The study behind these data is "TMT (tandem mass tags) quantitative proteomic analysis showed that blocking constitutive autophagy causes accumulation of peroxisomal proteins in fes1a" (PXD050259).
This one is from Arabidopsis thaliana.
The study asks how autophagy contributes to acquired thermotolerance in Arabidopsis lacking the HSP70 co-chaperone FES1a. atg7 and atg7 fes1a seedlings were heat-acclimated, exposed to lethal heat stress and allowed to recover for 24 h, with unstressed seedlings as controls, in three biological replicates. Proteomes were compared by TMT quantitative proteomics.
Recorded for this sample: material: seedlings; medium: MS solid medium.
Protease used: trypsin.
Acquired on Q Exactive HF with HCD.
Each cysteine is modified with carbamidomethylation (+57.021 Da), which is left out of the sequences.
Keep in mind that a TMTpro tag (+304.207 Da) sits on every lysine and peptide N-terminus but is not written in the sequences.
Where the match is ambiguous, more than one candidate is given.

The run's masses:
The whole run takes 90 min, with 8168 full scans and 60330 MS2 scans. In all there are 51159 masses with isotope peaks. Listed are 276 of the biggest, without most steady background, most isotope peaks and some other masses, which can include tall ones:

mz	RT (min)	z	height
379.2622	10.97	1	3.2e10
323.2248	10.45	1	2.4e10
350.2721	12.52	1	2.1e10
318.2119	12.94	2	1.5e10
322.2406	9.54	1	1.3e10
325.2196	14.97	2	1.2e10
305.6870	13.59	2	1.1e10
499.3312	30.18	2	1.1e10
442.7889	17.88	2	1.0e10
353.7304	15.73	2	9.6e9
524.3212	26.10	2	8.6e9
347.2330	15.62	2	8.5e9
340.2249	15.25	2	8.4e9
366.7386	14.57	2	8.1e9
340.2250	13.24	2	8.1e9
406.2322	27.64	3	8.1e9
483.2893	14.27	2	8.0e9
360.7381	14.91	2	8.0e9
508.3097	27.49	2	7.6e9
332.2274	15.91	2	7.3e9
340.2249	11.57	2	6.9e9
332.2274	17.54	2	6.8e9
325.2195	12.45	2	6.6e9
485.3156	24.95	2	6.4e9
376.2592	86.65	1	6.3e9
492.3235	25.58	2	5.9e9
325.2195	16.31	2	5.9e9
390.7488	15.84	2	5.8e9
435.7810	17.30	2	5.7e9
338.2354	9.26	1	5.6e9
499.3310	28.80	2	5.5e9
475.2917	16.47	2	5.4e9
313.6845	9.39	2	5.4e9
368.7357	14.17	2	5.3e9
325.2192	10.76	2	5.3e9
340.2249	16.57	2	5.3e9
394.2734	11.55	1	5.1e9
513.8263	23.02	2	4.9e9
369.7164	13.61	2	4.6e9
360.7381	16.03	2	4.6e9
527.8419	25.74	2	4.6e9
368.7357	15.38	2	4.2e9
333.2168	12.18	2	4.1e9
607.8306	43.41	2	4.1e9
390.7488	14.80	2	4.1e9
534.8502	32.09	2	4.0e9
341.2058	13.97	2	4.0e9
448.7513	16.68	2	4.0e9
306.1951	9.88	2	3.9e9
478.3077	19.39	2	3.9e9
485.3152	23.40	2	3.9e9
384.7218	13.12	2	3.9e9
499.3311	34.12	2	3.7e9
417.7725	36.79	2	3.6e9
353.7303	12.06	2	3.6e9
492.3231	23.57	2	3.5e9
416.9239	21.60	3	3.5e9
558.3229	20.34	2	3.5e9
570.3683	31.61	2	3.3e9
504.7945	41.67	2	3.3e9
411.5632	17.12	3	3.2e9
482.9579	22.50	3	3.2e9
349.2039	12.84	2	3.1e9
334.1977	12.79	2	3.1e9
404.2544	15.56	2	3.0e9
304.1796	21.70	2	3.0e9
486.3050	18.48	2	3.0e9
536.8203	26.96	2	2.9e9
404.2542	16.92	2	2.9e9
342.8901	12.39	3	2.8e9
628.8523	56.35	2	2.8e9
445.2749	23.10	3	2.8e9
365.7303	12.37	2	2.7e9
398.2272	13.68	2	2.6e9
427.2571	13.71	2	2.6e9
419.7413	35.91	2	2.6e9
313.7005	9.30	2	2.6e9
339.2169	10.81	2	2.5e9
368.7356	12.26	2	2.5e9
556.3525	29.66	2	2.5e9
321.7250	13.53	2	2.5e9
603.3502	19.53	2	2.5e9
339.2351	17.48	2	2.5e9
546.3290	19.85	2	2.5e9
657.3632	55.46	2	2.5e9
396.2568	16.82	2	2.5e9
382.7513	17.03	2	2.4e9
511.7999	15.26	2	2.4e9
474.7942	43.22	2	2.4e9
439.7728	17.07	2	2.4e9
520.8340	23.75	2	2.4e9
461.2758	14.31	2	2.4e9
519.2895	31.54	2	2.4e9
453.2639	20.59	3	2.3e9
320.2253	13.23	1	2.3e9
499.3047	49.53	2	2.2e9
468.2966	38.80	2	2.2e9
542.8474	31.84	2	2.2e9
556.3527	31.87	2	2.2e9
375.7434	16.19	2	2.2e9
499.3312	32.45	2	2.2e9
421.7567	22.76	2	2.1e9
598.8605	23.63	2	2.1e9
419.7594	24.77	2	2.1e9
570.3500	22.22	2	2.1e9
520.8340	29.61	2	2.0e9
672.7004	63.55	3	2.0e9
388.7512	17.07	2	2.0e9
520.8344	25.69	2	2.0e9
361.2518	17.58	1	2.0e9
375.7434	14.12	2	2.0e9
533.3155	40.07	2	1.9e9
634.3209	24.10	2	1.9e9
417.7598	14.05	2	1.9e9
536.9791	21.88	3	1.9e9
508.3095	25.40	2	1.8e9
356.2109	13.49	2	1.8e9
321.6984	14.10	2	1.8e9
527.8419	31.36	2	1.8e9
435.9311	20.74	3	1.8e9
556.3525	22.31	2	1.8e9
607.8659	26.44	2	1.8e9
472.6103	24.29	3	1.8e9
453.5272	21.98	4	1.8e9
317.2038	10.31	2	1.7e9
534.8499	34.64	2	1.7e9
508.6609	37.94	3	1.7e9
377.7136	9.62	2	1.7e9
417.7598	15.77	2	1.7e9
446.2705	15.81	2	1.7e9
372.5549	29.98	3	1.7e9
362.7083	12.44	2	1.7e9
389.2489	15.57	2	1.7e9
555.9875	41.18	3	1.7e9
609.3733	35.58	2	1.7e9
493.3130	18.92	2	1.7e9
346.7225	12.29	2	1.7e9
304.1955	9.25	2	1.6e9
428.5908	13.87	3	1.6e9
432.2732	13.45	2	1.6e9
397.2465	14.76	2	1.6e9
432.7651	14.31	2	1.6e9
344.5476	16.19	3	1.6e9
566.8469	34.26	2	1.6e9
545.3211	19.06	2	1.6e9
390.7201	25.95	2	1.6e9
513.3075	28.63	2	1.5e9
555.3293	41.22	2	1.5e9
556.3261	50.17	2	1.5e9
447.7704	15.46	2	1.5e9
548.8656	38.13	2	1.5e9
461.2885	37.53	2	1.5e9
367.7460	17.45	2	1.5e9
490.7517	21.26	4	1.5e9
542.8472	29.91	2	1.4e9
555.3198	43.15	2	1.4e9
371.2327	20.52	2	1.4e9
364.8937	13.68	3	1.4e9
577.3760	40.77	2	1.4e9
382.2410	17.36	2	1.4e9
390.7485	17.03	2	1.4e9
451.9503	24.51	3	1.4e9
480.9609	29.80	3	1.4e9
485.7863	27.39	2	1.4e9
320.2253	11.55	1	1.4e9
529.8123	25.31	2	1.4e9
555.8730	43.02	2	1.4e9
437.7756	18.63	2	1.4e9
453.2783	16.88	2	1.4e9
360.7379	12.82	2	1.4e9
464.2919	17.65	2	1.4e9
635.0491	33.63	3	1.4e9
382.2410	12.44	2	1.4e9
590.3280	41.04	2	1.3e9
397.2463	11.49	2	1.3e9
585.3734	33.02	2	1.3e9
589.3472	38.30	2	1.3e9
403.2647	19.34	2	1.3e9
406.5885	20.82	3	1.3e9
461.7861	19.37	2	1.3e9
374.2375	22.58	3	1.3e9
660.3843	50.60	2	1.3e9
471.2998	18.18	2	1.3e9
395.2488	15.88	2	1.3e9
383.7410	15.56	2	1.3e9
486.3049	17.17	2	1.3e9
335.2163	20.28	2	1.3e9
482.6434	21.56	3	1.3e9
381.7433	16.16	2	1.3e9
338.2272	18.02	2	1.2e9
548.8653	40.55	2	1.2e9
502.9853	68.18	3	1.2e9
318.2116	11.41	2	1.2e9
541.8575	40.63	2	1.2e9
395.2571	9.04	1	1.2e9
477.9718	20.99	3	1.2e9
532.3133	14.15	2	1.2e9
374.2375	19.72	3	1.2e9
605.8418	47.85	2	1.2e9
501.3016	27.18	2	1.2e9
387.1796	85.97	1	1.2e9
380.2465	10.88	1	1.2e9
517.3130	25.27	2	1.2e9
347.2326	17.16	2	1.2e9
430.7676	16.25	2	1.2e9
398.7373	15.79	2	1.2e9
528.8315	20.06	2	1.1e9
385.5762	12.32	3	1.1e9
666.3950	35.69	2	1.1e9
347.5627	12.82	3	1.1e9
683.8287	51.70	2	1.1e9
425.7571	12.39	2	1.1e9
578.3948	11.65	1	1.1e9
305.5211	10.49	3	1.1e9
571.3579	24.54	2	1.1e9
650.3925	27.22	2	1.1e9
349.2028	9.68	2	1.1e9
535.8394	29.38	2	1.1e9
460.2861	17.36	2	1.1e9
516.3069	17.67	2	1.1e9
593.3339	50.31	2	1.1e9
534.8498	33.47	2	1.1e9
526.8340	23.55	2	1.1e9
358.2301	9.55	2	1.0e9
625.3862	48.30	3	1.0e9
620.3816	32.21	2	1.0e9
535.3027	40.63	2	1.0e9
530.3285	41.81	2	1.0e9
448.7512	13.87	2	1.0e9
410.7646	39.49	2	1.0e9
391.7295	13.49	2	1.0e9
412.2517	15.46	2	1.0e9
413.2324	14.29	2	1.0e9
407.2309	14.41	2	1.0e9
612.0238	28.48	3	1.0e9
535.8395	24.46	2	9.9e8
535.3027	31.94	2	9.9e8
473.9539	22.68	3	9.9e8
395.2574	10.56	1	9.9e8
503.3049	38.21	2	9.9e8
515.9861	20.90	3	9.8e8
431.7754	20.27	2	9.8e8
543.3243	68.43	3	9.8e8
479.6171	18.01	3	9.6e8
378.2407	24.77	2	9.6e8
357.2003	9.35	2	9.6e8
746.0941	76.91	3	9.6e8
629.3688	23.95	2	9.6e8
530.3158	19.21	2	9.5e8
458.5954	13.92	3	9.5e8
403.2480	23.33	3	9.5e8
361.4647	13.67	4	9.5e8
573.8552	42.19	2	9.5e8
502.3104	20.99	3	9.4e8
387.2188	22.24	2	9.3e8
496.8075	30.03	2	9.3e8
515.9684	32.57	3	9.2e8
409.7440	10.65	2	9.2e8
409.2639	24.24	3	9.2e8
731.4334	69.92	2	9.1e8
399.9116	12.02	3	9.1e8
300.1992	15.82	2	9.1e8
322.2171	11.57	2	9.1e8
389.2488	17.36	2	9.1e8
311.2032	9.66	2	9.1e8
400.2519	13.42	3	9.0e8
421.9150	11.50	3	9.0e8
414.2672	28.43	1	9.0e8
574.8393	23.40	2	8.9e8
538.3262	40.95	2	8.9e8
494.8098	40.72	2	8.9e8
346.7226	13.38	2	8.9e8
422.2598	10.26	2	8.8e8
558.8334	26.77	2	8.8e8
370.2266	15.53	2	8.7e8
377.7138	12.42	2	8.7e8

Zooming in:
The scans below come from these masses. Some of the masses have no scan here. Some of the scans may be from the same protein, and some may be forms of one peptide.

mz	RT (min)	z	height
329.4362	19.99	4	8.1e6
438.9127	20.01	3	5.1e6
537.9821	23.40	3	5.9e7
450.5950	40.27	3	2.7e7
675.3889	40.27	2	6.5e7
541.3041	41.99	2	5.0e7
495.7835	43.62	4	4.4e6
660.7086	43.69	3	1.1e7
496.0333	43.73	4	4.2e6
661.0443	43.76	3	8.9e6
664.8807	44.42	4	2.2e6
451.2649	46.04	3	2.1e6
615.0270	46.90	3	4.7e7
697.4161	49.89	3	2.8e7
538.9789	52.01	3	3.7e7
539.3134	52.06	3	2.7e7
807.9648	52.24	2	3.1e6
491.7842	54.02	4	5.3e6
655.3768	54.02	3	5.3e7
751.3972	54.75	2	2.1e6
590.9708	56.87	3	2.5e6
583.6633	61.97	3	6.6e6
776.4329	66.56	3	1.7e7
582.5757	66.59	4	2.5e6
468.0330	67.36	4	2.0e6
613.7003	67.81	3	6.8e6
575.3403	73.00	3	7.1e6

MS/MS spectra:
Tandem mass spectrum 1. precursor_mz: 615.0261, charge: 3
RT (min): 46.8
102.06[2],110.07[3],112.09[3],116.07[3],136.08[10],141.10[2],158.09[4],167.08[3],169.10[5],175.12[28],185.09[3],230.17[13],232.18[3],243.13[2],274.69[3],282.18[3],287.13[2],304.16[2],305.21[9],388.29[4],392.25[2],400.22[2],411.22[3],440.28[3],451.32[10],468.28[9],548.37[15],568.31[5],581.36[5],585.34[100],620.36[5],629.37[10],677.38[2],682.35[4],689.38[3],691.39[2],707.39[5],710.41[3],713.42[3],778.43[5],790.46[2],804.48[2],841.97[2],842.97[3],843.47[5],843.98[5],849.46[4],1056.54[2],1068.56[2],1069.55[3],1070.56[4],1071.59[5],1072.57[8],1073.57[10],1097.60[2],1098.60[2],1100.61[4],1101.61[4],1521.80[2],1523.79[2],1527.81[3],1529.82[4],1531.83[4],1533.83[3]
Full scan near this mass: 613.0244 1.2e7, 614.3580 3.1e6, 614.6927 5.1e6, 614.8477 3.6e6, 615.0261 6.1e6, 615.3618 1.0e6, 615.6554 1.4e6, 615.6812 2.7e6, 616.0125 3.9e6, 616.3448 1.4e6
What each peak is:
mz,ion
175.12,y(1)
304.16,y(2)
585.34,y(5)
468.28,b(1)
581.36,b(2)
710.41,b(3)
629.37,b(5)++
713.42,b(7)++
158.09,y(1)-NH3
287.13,y(2)-NH3
400.22,y(3)-NH3
568.31,y(5)-NH3
682.35,y(6)-H2O
440.28,a(1)
141.10,int(PA-CO)
169.10,int(PA)
243.13,int(IE)
282.18,int(PAL)
411.22,int(PALE)
677.38,int(EKD)
790.46,int(IEKD)
102.06,imm(E)
112.09,imm(R-NH3)
136.08,imm(Y)
305.21,tag ion
Possible sequences: {"YIEKDPALER via the M+1 peak": "99%"}

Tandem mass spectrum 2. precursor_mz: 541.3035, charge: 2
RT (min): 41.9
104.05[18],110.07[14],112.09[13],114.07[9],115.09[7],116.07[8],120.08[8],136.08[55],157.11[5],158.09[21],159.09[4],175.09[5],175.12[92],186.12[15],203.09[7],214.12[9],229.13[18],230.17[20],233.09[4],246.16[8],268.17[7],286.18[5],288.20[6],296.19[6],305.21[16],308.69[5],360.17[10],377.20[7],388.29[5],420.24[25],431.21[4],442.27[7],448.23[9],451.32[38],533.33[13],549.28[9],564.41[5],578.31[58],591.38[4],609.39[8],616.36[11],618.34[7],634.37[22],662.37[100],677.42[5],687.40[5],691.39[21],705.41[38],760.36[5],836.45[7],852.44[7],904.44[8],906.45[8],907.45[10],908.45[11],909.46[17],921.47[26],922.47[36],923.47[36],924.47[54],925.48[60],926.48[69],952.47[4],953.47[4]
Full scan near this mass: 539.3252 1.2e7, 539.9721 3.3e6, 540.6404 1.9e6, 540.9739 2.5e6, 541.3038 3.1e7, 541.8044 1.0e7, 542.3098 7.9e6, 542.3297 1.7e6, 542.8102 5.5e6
What each peak is:
mz,ion
175.12,y(1)
246.16,y(2)
377.20,y(3)
448.23,y(4)
549.28,y(5)
662.37,y(6)
420.24,b(1)
533.33,b(2)
634.37,b(3)
705.41,b(4)
836.45,b(5)
157.11,y(1)-H2O
158.09,y(1)-NH3
229.13,y(2)-NH3
360.17,y(3)-NH3
431.21,y(4)-NH3
616.36,b(3)-H2O
687.40,b(4)-H2O
677.42,a(4)
268.17,int(LTA-H2O)
286.18,int(LTA)
104.05,imm(M)
112.09,imm(R-NH3)
305.21,tag ion
Possible sequences: {"DLTAMAR": "99%"}

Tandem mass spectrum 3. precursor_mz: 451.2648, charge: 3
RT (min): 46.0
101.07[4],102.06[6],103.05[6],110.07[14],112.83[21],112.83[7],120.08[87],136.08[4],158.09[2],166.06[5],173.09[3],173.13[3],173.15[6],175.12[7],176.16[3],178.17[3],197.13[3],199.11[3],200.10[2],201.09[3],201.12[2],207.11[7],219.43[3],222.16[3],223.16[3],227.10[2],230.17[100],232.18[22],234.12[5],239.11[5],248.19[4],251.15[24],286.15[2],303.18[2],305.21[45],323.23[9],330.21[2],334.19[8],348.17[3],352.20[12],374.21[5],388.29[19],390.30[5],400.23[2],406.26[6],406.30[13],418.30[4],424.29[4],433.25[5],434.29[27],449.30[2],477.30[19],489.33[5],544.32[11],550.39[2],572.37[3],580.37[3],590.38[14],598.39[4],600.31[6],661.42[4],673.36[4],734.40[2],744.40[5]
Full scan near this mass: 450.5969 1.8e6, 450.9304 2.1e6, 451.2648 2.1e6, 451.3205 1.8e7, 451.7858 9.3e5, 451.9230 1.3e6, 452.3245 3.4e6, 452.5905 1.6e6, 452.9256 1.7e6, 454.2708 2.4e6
What each peak is:
mz,ion
175.12,y(1)
303.18,y(2)
374.21,y(3)
544.32,y(5)
673.36,y(6)
406.26,b(1)
477.30,b(2)
590.38,b(3)
158.09,y(1)-NH3
286.15,y(2)-NH3
572.37,b(3)-H2O
449.30,a(2)
101.07,imm(Q)
102.06,imm(E)
305.21,tag ion
Possible sequences: {"TAISEGLAQR via the M+2 peak": "90%"}

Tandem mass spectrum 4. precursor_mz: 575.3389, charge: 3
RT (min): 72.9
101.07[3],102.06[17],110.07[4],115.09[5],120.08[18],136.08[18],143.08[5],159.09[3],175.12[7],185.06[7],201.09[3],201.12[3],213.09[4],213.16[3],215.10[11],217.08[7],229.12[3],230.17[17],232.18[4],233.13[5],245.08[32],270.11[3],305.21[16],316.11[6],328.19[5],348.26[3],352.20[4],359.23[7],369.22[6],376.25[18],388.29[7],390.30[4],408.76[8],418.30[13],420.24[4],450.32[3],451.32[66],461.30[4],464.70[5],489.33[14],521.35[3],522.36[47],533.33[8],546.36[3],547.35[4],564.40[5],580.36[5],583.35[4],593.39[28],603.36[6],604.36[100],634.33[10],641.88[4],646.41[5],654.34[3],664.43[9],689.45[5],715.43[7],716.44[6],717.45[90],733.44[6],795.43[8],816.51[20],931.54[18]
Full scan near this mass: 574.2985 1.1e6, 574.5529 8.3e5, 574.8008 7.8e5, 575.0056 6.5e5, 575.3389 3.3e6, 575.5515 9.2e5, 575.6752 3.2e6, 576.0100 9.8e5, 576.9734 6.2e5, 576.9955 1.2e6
What each peak is:
mz,ion
451.32,y(1)
522.36,y(2)
593.39,y(3)
664.43,y(4)
376.25,b(1)
489.33,b(2)
604.36,b(3)
717.45,b(4)
816.51,b(5)
931.54,b(6)
348.26,a(1)
689.45,a(4)
115.09,int(AA-CO)
143.08,int(AA)
201.09,int(EA)
201.12,int(ID-CO)
213.16,int(LV)
215.10,int(VD)
217.08,int(DE-CO)
229.12,int(ID)
245.08,int(DE)
316.11,int(DEA)
328.19,int(DLV)
102.06,imm(E)
305.21,tag ion
Possible sequences: {"AIDLVDEAAAK": "99%"}

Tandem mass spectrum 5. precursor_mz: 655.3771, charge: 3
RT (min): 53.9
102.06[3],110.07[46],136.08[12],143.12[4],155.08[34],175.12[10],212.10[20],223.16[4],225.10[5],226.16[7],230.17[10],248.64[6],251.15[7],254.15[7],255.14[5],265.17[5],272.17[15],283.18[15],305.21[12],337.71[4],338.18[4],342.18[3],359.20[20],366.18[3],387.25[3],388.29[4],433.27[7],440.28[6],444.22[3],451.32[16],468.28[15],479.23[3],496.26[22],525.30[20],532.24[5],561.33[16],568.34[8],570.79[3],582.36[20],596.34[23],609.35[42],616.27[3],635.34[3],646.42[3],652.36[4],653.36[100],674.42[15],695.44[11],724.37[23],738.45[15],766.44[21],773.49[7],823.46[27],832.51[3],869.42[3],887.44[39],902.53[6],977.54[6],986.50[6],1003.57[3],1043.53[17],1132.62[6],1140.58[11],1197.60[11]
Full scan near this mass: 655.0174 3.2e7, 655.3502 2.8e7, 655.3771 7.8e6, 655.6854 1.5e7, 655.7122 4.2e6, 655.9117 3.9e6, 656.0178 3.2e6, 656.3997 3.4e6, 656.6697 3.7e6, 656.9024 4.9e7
What each peak is:
mz,ion
451.32,y(1)
582.36,y(2)
695.44,y(3)
832.51,y(4)
433.27,b(1)
561.33,b(2)
674.42,b(3)
773.49,b(4)
902.53,b(5)
1003.57,b(6)
1132.62,b(7)
635.34,b(8)++
646.42,a(3)
102.06,imm(E)
110.07,imm(H)
305.21,tag ion
Possible sequences: {"QQIVETEHLMK": "99%"}
Likely co-fragmented peptide: YGAGIGPGVYDIHSPR (3+), giving y(1) 175.12, y(2) 272.17, y(3) 359.20, y(4) 496.26, b(2) 525.30, b(3) 596.34, y(5) 609.35, b(4) 653.36, y(6) 724.37, b(5) 766.44, b(6) 823.46, y(7) 887.44, b(8) 977.54, y(8) 986.50, y(9) 1043.53, y(10) 1140.58, y(11) 1197.60

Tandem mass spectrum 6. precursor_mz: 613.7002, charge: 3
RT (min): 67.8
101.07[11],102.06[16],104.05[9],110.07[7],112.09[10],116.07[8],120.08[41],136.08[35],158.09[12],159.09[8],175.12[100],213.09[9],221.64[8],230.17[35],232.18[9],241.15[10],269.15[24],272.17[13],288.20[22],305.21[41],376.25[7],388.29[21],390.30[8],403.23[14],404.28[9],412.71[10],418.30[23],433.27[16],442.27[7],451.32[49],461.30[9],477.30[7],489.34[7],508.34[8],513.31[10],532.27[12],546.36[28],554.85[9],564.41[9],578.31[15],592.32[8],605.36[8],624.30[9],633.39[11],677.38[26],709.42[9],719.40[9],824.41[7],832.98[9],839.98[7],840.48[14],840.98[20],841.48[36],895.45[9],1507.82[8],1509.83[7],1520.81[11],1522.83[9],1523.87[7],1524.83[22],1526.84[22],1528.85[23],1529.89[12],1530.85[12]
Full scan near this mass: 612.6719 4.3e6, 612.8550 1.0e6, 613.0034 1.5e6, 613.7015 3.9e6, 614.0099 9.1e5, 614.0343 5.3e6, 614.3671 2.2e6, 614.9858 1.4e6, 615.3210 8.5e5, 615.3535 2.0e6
What each peak is:
mz,ion
175.12,y(1)
403.23,y(3)
532.27,y(4)
418.30,b(1)
546.36,b(2)
633.39,b(3)
158.09,y(1)-NH3
390.30,a(1)
101.07,imm(Q)
102.06,imm(E)
112.09,imm(R-NH3)
305.21,tag ion
Possible sequences: {"LQSIKEEIDR": "99%"}

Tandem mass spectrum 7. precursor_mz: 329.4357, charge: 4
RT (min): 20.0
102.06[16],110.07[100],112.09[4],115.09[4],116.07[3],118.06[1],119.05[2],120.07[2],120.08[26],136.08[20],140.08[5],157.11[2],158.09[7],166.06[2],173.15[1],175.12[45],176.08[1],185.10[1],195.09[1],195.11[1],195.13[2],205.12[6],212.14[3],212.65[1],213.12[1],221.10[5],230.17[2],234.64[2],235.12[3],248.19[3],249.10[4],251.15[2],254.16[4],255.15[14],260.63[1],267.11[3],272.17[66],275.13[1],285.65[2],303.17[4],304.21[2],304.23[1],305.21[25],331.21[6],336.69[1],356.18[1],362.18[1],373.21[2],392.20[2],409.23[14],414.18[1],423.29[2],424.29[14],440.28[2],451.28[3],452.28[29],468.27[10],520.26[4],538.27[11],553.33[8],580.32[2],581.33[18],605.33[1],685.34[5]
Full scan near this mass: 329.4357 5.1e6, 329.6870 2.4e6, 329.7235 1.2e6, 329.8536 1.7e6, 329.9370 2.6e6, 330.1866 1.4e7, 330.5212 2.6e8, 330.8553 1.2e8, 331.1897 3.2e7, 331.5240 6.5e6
What each peak is:
mz,ion
175.12,y(1)
331.21,y(3)
234.64,y(4)++
605.33,y(5)
303.17,y(5)++
157.11,y(1)-H2O
158.09,y(1)-NH3
440.28,a(1)
102.06,imm(E)
110.07,imm(H)
112.09,imm(R-NH3)
136.08,imm(Y)
305.21,tag ion
Possible sequences: {"YELHHGVR": "99%"}

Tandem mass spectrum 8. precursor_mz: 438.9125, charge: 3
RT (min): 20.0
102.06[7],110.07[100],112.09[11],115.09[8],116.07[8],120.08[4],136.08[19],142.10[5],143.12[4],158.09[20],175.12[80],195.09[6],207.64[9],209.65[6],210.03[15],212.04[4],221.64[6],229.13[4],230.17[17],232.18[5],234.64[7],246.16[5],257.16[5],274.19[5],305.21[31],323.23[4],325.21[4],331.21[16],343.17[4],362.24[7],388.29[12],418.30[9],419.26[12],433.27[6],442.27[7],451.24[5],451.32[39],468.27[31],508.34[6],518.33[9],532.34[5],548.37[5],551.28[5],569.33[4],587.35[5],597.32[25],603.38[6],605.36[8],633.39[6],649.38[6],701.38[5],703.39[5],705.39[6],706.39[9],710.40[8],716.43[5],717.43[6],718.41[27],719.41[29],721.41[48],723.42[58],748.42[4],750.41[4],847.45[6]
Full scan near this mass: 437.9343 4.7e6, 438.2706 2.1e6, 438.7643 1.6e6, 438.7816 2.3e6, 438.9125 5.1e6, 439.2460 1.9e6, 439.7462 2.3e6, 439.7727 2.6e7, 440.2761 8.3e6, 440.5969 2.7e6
The same neutral mass as scan 7, in a different charge state and at about the same time. The peaks in common include scan 7's y(1), y(3) and y(4)++.
What each peak is:
mz,ion
175.12,y(1)
274.19,y(2)
331.21,y(3)
234.64,y(4)++
718.41,y(6)
597.32,b(2)
710.40,b(3)
158.09,y(1)-NH3
257.16,y(2)-NH3
451.24,y(4)-NH3
701.38,y(6)-NH3
569.33,a(2)
195.09,int(HG)
102.06,imm(E)
110.07,imm(H)
112.09,imm(R-NH3)
136.08,imm(Y)
305.21,tag ion
Possible sequences: {"YELHHGVR": "99%"}

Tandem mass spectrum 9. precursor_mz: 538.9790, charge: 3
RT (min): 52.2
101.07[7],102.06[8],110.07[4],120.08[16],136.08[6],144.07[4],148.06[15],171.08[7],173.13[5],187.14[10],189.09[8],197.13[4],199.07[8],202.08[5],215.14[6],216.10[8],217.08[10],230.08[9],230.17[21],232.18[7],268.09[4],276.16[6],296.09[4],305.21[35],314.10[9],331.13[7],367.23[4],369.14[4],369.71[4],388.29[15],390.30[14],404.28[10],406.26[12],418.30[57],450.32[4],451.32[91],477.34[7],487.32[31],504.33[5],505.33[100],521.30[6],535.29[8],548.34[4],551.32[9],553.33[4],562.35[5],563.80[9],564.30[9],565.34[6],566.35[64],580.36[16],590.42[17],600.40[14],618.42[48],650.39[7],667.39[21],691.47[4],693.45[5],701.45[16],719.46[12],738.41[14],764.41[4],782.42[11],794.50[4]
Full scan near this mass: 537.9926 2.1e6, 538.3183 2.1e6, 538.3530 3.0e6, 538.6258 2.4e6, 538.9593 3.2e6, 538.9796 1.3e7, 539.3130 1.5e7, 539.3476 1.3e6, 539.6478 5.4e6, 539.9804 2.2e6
What each peak is:
mz,ion
451.32,y(1)
566.35,y(2)
667.39,y(3)
782.42,y(4)
418.30,b(1)
505.33,b(2)
618.42,b(3)
719.46,b(4)
548.34,y(2)-H2O
764.41,y(4)-H2O
487.32,b(2)-H2O
600.40,b(3)-H2O
701.45,b(4)-H2O
390.30,a(1)
477.34,a(2)
590.42,a(3)
691.47,a(4)
187.14,int(LT-CO)
189.09,int(DT-CO)
197.13,int(LT-H2O)
199.07,int(DT-H2O)
202.08,int(ND-CO)
215.14,int(LT)
216.10,int(TN)
217.08,int(DT)
230.08,int(ND)
331.13,int(TND)
305.21,tag ion
Possible sequences: {"LSLTNDTDK": "99%"}

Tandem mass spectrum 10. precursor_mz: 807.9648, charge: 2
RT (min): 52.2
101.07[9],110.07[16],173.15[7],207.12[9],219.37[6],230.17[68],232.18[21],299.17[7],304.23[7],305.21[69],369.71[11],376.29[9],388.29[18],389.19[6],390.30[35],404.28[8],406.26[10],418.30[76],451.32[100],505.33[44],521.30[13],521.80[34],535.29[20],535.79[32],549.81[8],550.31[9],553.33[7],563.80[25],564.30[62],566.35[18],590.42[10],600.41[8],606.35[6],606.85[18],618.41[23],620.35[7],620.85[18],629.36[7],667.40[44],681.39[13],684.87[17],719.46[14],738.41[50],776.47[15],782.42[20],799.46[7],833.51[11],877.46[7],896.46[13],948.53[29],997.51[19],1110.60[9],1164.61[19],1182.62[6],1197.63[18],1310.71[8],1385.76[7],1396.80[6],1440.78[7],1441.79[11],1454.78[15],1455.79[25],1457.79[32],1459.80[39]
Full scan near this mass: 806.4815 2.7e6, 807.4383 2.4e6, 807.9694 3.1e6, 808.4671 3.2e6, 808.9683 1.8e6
The same neutral mass as scan 9, in a different charge state and at about the same time. The peaks in common include scan 9's b(1), b(2), b(3), b(4), y(1), y(2), y(3) and y(4).
What each peak is:
mz,ion
451.32,y(1)
566.35,y(2)
667.40,y(3)
782.42,y(4)
896.46,y(5)
997.51,y(6)
1110.60,y(7)
1197.63,y(8)
418.30,b(1)
505.33,b(2)
618.41,b(3)
719.46,b(4)
833.51,b(5)
948.53,b(6)
1164.61,b(8)
600.41,b(3)-H2O
390.30,a(1)
590.42,a(3)
799.46,precursor-NH3++
305.21,tag ion
Possible sequences: {"LSLTNDTDK": "99%"}

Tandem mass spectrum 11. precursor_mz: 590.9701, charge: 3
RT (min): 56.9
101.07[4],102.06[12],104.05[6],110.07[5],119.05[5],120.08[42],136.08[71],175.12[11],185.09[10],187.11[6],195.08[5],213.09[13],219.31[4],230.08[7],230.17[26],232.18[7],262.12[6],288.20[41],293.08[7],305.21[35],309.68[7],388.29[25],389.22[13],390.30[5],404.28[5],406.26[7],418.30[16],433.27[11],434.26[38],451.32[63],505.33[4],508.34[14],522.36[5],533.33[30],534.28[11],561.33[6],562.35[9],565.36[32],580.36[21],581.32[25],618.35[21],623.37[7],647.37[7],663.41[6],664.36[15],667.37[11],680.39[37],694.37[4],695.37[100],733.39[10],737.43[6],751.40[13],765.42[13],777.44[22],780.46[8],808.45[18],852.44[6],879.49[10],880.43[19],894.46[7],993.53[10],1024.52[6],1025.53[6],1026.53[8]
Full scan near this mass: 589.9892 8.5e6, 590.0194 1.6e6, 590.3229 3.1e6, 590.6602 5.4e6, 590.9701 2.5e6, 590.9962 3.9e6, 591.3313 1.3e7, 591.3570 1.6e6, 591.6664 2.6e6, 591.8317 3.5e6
What each peak is:
mz,ion
451.32,y(1)
580.36,y(2)
418.30,b(1)
533.33,b(2)
664.36,b(3)
751.40,b(4)
880.43,b(5)
562.35,y(2)-H2O
733.39,b(4)-H2O
390.30,a(1)
505.33,a(2)
852.44,a(5)
102.06,imm(E)
104.05,imm(M)
136.08,imm(Y)
305.21,tag ion
Possible sequences: {"IDMSEYM(+15.99)EK via the M+1 peak": "99%"}

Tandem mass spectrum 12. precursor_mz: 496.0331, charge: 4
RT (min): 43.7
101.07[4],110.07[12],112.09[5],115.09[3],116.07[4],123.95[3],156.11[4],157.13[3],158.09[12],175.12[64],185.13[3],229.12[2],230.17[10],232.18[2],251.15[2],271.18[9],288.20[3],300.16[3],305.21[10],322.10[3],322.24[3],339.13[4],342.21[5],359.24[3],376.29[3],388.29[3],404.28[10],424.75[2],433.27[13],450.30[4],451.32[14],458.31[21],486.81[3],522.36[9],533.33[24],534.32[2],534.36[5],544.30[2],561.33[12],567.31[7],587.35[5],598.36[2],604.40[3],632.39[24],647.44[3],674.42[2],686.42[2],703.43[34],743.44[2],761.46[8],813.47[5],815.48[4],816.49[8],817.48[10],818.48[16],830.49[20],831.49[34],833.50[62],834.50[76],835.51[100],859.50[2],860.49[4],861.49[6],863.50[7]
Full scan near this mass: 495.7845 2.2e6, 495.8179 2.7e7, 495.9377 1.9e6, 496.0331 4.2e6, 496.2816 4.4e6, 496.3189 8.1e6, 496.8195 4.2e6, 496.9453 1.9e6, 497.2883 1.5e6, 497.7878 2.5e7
What each peak is:
mz,ion
451.32,y(1)
598.36,y(2)
424.75,y(4)++
433.27,b(1)
561.33,b(2)
674.42,b(3)
534.36,y(2)-CH4SO
647.44,y(3)-CH4SO
830.49,y(4)-H2O
544.30,b(2)-NH3
101.07,imm(Q)
110.07,imm(H)
305.21,tag ion
831.49,y(4)-H2O iso1
Possible sequences: {"QQIVETEHLM(+15.99)K via the M+1 peak": "70%", "other": "30%"}

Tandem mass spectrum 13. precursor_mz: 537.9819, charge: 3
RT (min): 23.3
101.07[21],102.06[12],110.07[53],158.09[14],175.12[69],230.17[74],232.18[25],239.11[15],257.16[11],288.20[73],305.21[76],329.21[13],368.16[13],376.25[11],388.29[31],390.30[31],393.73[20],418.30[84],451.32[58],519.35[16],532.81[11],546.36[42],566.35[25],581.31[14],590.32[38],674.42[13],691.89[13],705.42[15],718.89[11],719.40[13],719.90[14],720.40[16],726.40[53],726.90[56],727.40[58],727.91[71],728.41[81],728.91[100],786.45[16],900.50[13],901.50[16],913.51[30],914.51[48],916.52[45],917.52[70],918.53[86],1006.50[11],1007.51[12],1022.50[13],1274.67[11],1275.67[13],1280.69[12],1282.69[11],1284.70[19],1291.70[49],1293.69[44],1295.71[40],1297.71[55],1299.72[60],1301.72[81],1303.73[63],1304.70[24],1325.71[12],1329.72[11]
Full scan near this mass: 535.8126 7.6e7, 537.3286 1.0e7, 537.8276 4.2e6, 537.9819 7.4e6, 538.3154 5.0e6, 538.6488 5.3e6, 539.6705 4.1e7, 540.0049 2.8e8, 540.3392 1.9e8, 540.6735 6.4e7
What each peak is:
mz,ion
451.32,y(1)
566.35,y(2)
418.30,b(1)
546.36,b(2)
674.42,b(3)
581.31,b(7)++
705.42,y(3)-NH3
390.30,a(1)
101.07,imm(Q)
102.06,imm(E)
305.21,tag ion
Possible sequences: {"LQQSERDK": "90%"}

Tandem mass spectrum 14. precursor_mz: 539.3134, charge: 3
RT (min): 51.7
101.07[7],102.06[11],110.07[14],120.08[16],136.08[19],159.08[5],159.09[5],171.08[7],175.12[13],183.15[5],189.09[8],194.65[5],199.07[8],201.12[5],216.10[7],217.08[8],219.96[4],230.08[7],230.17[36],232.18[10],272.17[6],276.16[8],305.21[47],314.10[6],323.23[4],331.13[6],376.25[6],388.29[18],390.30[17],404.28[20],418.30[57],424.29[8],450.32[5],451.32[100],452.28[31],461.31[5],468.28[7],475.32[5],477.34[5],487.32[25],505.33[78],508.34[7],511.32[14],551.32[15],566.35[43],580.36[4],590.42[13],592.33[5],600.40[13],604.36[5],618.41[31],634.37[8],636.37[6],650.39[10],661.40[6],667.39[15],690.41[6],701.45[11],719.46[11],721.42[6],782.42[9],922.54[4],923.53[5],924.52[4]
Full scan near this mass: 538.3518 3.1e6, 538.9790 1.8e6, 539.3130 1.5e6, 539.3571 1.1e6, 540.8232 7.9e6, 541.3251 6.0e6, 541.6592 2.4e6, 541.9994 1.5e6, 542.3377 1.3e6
What each peak is:
mz,ion
451.32,y(1)
566.35,y(2)
667.39,y(3)
782.42,y(4)
418.30,b(1)
505.33,b(2)
618.41,b(3)
719.46,b(4)
487.32,b(2)-H2O
600.40,b(3)-H2O
701.45,b(4)-H2O
390.30,a(1)
477.34,a(2)
590.42,a(3)
189.09,int(DT-CO)
199.07,int(DT-H2O)
201.12,int(SL)
216.10,int(TN)
217.08,int(DT)
230.08,int(ND)
331.13,int(TND)
305.21,tag ion
Possible sequences: {"LSLTNDTDK via the M+1 peak": "99%"}

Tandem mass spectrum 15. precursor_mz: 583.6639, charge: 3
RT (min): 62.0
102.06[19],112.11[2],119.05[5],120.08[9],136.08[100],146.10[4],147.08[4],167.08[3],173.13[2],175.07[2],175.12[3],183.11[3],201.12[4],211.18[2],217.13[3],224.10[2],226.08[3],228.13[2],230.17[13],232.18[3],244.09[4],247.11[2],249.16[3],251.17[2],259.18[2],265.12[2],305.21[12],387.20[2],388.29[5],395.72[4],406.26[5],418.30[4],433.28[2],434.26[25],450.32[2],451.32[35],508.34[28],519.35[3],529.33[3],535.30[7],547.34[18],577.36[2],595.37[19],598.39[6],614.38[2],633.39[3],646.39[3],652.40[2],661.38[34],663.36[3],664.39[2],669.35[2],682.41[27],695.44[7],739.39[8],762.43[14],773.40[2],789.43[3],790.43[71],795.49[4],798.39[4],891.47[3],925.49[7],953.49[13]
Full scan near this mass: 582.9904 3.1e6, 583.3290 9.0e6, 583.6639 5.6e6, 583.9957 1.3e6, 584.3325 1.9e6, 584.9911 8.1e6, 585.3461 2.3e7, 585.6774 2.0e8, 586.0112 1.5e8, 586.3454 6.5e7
What each peak is:
mz,ion
451.32,y(1)
508.34,y(2)
595.37,y(3)
682.41,y(4)
795.49,y(5)
434.26,b(1)
547.34,b(2)
661.38,b(3)
790.43,b(4)
953.49,b(5)
577.36,y(3)-H2O
664.39,y(4)-H2O
529.33,b(2)-H2O
773.40,b(4)-NH3
406.26,a(1)
519.35,a(2)
633.39,a(3)
762.43,a(4)
925.49,a(5)
147.08,int(SS-CO)
173.13,int(LS-CO)
175.07,int(SS)
183.11,int(LS-H2O)
201.12,int(LS)
226.08,int(NE-H2O)
228.13,int(LN)
244.09,int(NE)
102.06,imm(E)
136.08,imm(Y)
305.21,tag ion
Possible sequences: {"ELNEYLSSGK via the M+1 peak": "99%"}

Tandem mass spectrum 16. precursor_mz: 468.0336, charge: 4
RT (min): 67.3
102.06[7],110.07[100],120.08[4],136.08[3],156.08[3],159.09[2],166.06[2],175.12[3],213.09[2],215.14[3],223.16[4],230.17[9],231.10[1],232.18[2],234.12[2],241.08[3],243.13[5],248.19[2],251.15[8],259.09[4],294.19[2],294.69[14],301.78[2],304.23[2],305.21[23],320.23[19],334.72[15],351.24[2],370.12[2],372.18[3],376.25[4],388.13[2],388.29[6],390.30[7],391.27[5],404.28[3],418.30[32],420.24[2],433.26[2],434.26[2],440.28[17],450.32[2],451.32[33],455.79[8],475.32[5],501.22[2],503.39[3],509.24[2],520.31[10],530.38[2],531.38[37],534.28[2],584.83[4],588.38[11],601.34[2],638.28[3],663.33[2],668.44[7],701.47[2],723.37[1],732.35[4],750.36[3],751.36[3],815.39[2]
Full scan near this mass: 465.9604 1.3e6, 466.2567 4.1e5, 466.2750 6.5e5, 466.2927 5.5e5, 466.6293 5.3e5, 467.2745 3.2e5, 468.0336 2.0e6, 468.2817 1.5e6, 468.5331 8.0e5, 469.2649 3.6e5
What each peak is:
mz,ion
451.32,y(1)
588.38,y(2)
294.69,y(2)++
701.47,y(3)
351.24,y(3)++
601.34,y(7)++
418.30,b(1)
531.38,b(2)
668.44,b(3)
334.72,b(3)++
391.27,b(4)++
455.79,b(5)++
520.31,b(6)++
584.83,b(7)++
390.30,a(1)
503.39,a(2)
215.14,int(LE-CO)
223.16,int(LH-CO)
231.10,int(EE-CO)
241.08,int(EE-H2O)
243.13,int(LE)
251.15,int(LH)
259.09,int(EE)
370.12,int(EEE-H2O)
372.18,int(LEE)
388.13,int(EEE)
501.22,int(LEEE)
509.24,int(HLEE)
102.06,imm(E)
110.07,imm(H)
305.21,tag ion
Possible sequences: {"LLHLEEELHK": "99%"}

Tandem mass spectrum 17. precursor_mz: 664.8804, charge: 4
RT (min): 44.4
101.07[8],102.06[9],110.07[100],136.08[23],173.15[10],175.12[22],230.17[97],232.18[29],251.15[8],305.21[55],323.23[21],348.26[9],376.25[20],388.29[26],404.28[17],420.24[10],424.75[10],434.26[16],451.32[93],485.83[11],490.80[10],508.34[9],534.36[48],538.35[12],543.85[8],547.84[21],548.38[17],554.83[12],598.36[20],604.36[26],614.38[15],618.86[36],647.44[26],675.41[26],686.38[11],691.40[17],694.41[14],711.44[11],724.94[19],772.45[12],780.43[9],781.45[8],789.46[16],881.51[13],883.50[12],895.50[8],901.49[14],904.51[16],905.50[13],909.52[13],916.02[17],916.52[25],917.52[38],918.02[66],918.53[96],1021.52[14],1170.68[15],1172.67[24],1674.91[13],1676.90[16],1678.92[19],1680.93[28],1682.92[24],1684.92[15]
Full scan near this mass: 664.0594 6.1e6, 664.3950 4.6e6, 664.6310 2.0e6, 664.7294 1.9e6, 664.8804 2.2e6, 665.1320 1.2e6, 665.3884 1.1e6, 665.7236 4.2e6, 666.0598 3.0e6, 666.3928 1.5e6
What each peak is:
mz,ion
451.32,y(1)
598.36,y(2)
711.44,y(3)
424.75,y(4)++
434.26,b(1)
490.80,b(3)++
554.83,b(4)++
618.86,b(5)++
675.41,b(6)++
724.94,b(7)++
789.46,b(8)++
904.51,b(10)++
534.36,y(2)-CH4SO
647.44,y(3)-CH4SO
694.41,y(3)-NH3
895.50,b(10)-H2O++
101.07,imm(Q)
102.06,imm(E)
110.07,imm(H)
305.21,tag ion
Possible sequences: {"ENKQQIVETEHLM(+15.99)K via the M+1 peak": "99%"}

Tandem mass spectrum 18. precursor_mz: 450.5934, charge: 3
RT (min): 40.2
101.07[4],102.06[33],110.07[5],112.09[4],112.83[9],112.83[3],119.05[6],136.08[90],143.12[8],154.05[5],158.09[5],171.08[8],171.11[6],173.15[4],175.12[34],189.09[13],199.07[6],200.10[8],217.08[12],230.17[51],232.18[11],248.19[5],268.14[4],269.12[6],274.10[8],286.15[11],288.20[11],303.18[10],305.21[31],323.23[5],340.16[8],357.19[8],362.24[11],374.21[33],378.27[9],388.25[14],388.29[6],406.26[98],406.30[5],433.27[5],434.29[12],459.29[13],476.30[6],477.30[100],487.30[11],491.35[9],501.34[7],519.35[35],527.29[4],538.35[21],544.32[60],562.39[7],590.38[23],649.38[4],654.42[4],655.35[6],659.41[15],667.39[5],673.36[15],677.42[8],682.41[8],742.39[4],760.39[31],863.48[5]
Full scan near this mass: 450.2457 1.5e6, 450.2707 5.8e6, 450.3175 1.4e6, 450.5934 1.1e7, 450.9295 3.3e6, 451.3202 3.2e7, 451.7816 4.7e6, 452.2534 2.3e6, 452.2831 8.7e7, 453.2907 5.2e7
What each peak is:
mz,ion
175.12,y(1)
303.18,y(2)
374.21,y(3)
487.30,y(4)
544.32,y(5)
673.36,y(6)
760.39,y(7)
406.26,b(1)
477.30,b(2)
590.38,b(3)
677.42,b(4)
863.48,b(6)
158.09,y(1)-NH3
286.15,y(2)-NH3
357.19,y(3)-NH3
527.29,y(5)-NH3
655.35,y(6)-H2O
742.39,y(7)-H2O
459.29,b(2)-H2O
659.41,b(4)-H2O
378.27,a(1)
562.39,a(3)
143.12,int(GL-CO)
171.11,int(GL)
189.09,int(SE-CO)
199.07,int(SE-H2O)
200.10,int(AQ)
217.08,int(SE)
274.10,int(SEG)
101.07,imm(Q)
102.06,imm(E)
112.09,imm(R-NH3)
305.21,tag ion
Possible sequences: {"TAISEGLAQR": "99%"}

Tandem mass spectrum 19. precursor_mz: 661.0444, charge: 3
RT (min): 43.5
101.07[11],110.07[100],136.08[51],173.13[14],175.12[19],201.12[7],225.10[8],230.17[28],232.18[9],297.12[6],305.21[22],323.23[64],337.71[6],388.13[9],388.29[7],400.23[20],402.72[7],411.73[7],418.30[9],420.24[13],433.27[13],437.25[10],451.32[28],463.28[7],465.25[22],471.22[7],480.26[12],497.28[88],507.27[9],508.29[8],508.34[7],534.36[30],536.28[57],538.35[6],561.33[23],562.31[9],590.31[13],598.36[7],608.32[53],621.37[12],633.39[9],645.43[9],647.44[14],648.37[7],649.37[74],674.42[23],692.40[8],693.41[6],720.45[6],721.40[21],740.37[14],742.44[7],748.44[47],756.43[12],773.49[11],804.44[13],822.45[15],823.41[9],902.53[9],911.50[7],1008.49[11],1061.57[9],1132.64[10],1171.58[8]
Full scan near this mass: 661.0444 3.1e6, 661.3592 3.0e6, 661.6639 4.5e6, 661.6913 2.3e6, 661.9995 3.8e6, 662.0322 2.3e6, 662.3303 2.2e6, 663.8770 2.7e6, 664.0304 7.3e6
What each peak is:
mz,ion
451.32,y(1)
598.36,y(2)
433.27,b(1)
561.33,b(2)
674.42,b(3)
773.49,b(4)
902.53,b(5)
534.36,y(2)-CH4SO
647.44,y(3)-CH4SO
1061.57,y(6)-NH3
101.07,imm(Q)
110.07,imm(H)
305.21,tag ion
Possible sequences: {"QQIVETEHLM(+15.99)K via the M+1 peak": "80%", "other": "20%"}

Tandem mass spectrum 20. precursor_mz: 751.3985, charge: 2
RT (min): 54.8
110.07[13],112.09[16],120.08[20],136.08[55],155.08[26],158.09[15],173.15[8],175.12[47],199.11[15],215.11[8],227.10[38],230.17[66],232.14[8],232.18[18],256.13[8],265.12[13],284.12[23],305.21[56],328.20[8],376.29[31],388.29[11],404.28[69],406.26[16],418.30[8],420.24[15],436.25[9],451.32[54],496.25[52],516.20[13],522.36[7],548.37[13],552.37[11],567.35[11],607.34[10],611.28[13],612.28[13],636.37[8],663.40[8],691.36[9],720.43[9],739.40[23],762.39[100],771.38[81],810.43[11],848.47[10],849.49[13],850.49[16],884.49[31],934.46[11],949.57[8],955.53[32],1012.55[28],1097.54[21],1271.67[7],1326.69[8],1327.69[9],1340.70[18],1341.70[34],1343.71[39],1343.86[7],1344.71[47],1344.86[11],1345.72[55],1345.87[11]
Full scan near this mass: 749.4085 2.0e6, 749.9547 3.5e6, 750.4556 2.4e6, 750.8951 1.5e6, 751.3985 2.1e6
What each peak is:
mz,ion
175.12,y(1)
232.14,y(2)
691.36,y(7)
762.39,y(8)
404.28,b(1)
567.35,b(2)
739.40,b(4)
810.43,b(5)
158.09,y(1)-NH3
215.11,y(2)-NH3
328.20,y(3)-NH3
376.29,a(1)
112.09,imm(R-NH3)
136.08,imm(Y)
305.21,tag ion
Possible sequences: {"VYGDAAGSMLGR via the M+1 peak": "99%"}

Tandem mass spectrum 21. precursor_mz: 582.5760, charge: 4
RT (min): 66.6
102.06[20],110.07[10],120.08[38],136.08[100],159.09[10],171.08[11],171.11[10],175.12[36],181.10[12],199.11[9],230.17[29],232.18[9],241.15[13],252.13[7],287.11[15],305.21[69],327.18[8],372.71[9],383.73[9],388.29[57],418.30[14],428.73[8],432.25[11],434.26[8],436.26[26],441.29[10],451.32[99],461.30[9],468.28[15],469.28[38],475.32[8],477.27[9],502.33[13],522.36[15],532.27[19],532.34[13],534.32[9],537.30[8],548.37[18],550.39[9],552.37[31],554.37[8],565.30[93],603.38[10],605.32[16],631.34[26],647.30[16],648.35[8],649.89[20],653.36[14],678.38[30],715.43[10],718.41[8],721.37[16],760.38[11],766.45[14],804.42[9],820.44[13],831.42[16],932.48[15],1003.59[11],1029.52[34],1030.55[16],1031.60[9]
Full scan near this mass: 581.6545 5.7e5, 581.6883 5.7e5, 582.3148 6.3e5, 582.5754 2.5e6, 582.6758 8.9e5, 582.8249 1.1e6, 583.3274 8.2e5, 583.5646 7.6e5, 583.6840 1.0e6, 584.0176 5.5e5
What each peak is:
mz,ion
175.12,y(1)
532.27,y(4)
647.30,y(5)
760.38,y(6)
831.42,y(7)
1029.52,y(9)
436.26,b(1)
565.30,b(2)
678.38,b(3)
649.89,b(6)++
537.30,a(2)
102.06,imm(E)
305.21,tag ion
Possible sequences: {"MEITSKPTALDELDR": "99%"}

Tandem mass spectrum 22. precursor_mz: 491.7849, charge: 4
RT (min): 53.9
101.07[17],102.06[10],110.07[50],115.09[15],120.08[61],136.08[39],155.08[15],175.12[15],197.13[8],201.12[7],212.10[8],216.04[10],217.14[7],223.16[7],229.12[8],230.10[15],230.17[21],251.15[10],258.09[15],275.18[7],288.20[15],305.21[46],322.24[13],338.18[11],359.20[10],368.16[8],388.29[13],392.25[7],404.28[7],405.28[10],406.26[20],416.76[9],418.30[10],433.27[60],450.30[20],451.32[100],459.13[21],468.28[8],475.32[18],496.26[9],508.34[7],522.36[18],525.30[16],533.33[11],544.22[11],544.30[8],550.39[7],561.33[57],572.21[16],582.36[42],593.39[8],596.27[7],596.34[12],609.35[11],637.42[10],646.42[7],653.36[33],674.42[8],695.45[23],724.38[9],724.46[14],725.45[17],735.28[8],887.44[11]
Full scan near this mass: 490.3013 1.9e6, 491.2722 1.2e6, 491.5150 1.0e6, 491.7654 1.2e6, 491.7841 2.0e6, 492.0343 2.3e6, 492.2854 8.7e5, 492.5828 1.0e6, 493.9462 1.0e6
Same neutral mass as scan 5, at another charge and at about the same time. Shared peaks include scan 5's b(1), b(2), b(3), y(1), y(2) and y(3).
What each peak is:
mz,ion
451.32,y(1)
582.36,y(2)
695.45,y(3)
416.76,y(4)++
433.27,b(1)
561.33,b(2)
674.42,b(3)
544.30,b(2)-NH3
405.28,a(1)
533.33,a(2)
646.42,a(3)
368.16,int(TEH)
101.07,imm(Q)
102.06,imm(E)
110.07,imm(H)
305.21,tag ion
Possible sequences: {"QQIVETEHLMK": "99%"}

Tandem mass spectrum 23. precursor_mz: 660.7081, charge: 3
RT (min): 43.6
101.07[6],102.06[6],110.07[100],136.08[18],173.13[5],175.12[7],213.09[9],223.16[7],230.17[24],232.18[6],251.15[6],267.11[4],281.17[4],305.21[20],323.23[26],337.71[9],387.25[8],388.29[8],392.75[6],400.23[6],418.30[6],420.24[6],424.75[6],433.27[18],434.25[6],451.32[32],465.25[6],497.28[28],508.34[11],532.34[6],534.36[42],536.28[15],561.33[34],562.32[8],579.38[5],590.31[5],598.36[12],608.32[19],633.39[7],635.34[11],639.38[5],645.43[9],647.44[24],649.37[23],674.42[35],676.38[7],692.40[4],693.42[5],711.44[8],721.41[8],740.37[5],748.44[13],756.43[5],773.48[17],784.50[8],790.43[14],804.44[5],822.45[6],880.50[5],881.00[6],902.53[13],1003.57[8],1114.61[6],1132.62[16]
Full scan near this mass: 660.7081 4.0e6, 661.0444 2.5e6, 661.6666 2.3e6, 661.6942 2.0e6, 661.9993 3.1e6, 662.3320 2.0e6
Relative to scan 22, this peptide measures about 15.99 Da heavier. Shared peaks include that scan's b(1), b(2), b(3) and y(1). Moved by the same mass, divided by the ion's charge: that scan's y(2) to 598.36, y(3) to 711.44, y(4)++ to 424.75.
What each peak is:
mz,ion
451.32,y(1)
598.36,y(2)
711.44,y(3)
424.75,y(4)++
433.27,b(1)
561.33,b(2)
674.42,b(3)
773.48,b(4)
902.53,b(5)
1003.57,b(6)
1132.62,b(7)
635.34,b(8)++
534.36,y(2)-CH4SO
647.44,y(3)-CH4SO
784.50,y(4)-CH4SO
392.75,y(4)-CH4SO++
1114.61,b(7)-H2O
639.38,precursor-CH4SO+++
101.07,imm(Q)
102.06,imm(E)
110.07,imm(H)
305.21,tag ion
Possible sequences: {"QQIVETEHLM(+15.99)K": "99%"}

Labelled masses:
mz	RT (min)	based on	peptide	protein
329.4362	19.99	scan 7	YELHHGVR	CLPB3
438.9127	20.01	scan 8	YELHHGVR	CLPB3
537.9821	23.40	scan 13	LQQSERDK	CLPB3
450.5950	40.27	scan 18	TAISEGLAQR	CLPB3
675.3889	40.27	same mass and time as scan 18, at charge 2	TAISEGLAQR	CLPB3
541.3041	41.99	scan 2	DLTAMAR	CLPB3
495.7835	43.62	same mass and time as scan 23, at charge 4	QQIVETEHLM(+15.99)K	CLPB3
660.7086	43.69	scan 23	QQIVETEHLM(+15.99)K	CLPB3
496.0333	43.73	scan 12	QQIVETEHLM(+15.99)K via the M+1 peak (uncertain)	CLPB3, if the peptide is right
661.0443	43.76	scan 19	QQIVETEHLM(+15.99)K via the M+1 peak (uncertain)	CLPB3, if the peptide is right
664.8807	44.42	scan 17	ENKQQIVETEHLM(+15.99)K via the M+1 peak	CLPB3
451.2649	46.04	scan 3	TAISEGLAQR via the M+2 peak	CLPB3
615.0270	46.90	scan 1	YIEKDPALER via the M+1 peak	CLPB3 (or a close relative)
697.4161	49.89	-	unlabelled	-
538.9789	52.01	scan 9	LSLTNDTDK	CLPB3
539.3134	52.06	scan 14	LSLTNDTDK via the M+1 peak	CLPB3
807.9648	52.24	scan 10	LSLTNDTDK	CLPB3
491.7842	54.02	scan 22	QQIVETEHLMK	CLPB3
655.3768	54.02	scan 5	QQIVETEHLMK	CLPB3
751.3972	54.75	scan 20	VYGDAAGSMLGR via the M+1 peak	CLPB3
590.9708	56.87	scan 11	IDMSEYM(+15.99)EK via the M+1 peak	CLPB3
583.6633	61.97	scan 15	ELNEYLSSGK via the M+1 peak	CLPB3
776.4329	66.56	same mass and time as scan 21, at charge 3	MEITSKPTALDELDR	CLPB3
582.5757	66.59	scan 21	MEITSKPTALDELDR	CLPB3
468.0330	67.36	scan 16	LLHLEEELHK	CLPB3
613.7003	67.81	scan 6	LQSIKEEIDR	CLPB3
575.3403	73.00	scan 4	AIDLVDEAAAK	CLPB3

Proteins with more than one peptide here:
- Scans 1, 2, 3, 4, 5, 6, 7, 8, 9, 10, 11, 13, 14, 15, 16, 17, 18, 20, 21, 22 and 23: 15 peptides of Chaperone protein ClpB3, chloroplastic (CLPB3, Q9LF37). These scans cover residues 99-112, 150-161, 243-249, 289-298, 398-407, 433-440, 466-476, 479-493, 503-511, 548-557, 595-604, 631-648 and 712-720 of its 968 residues. 1 of the peptides could also come from a close relative. Scans 12 and 19 may belong here too.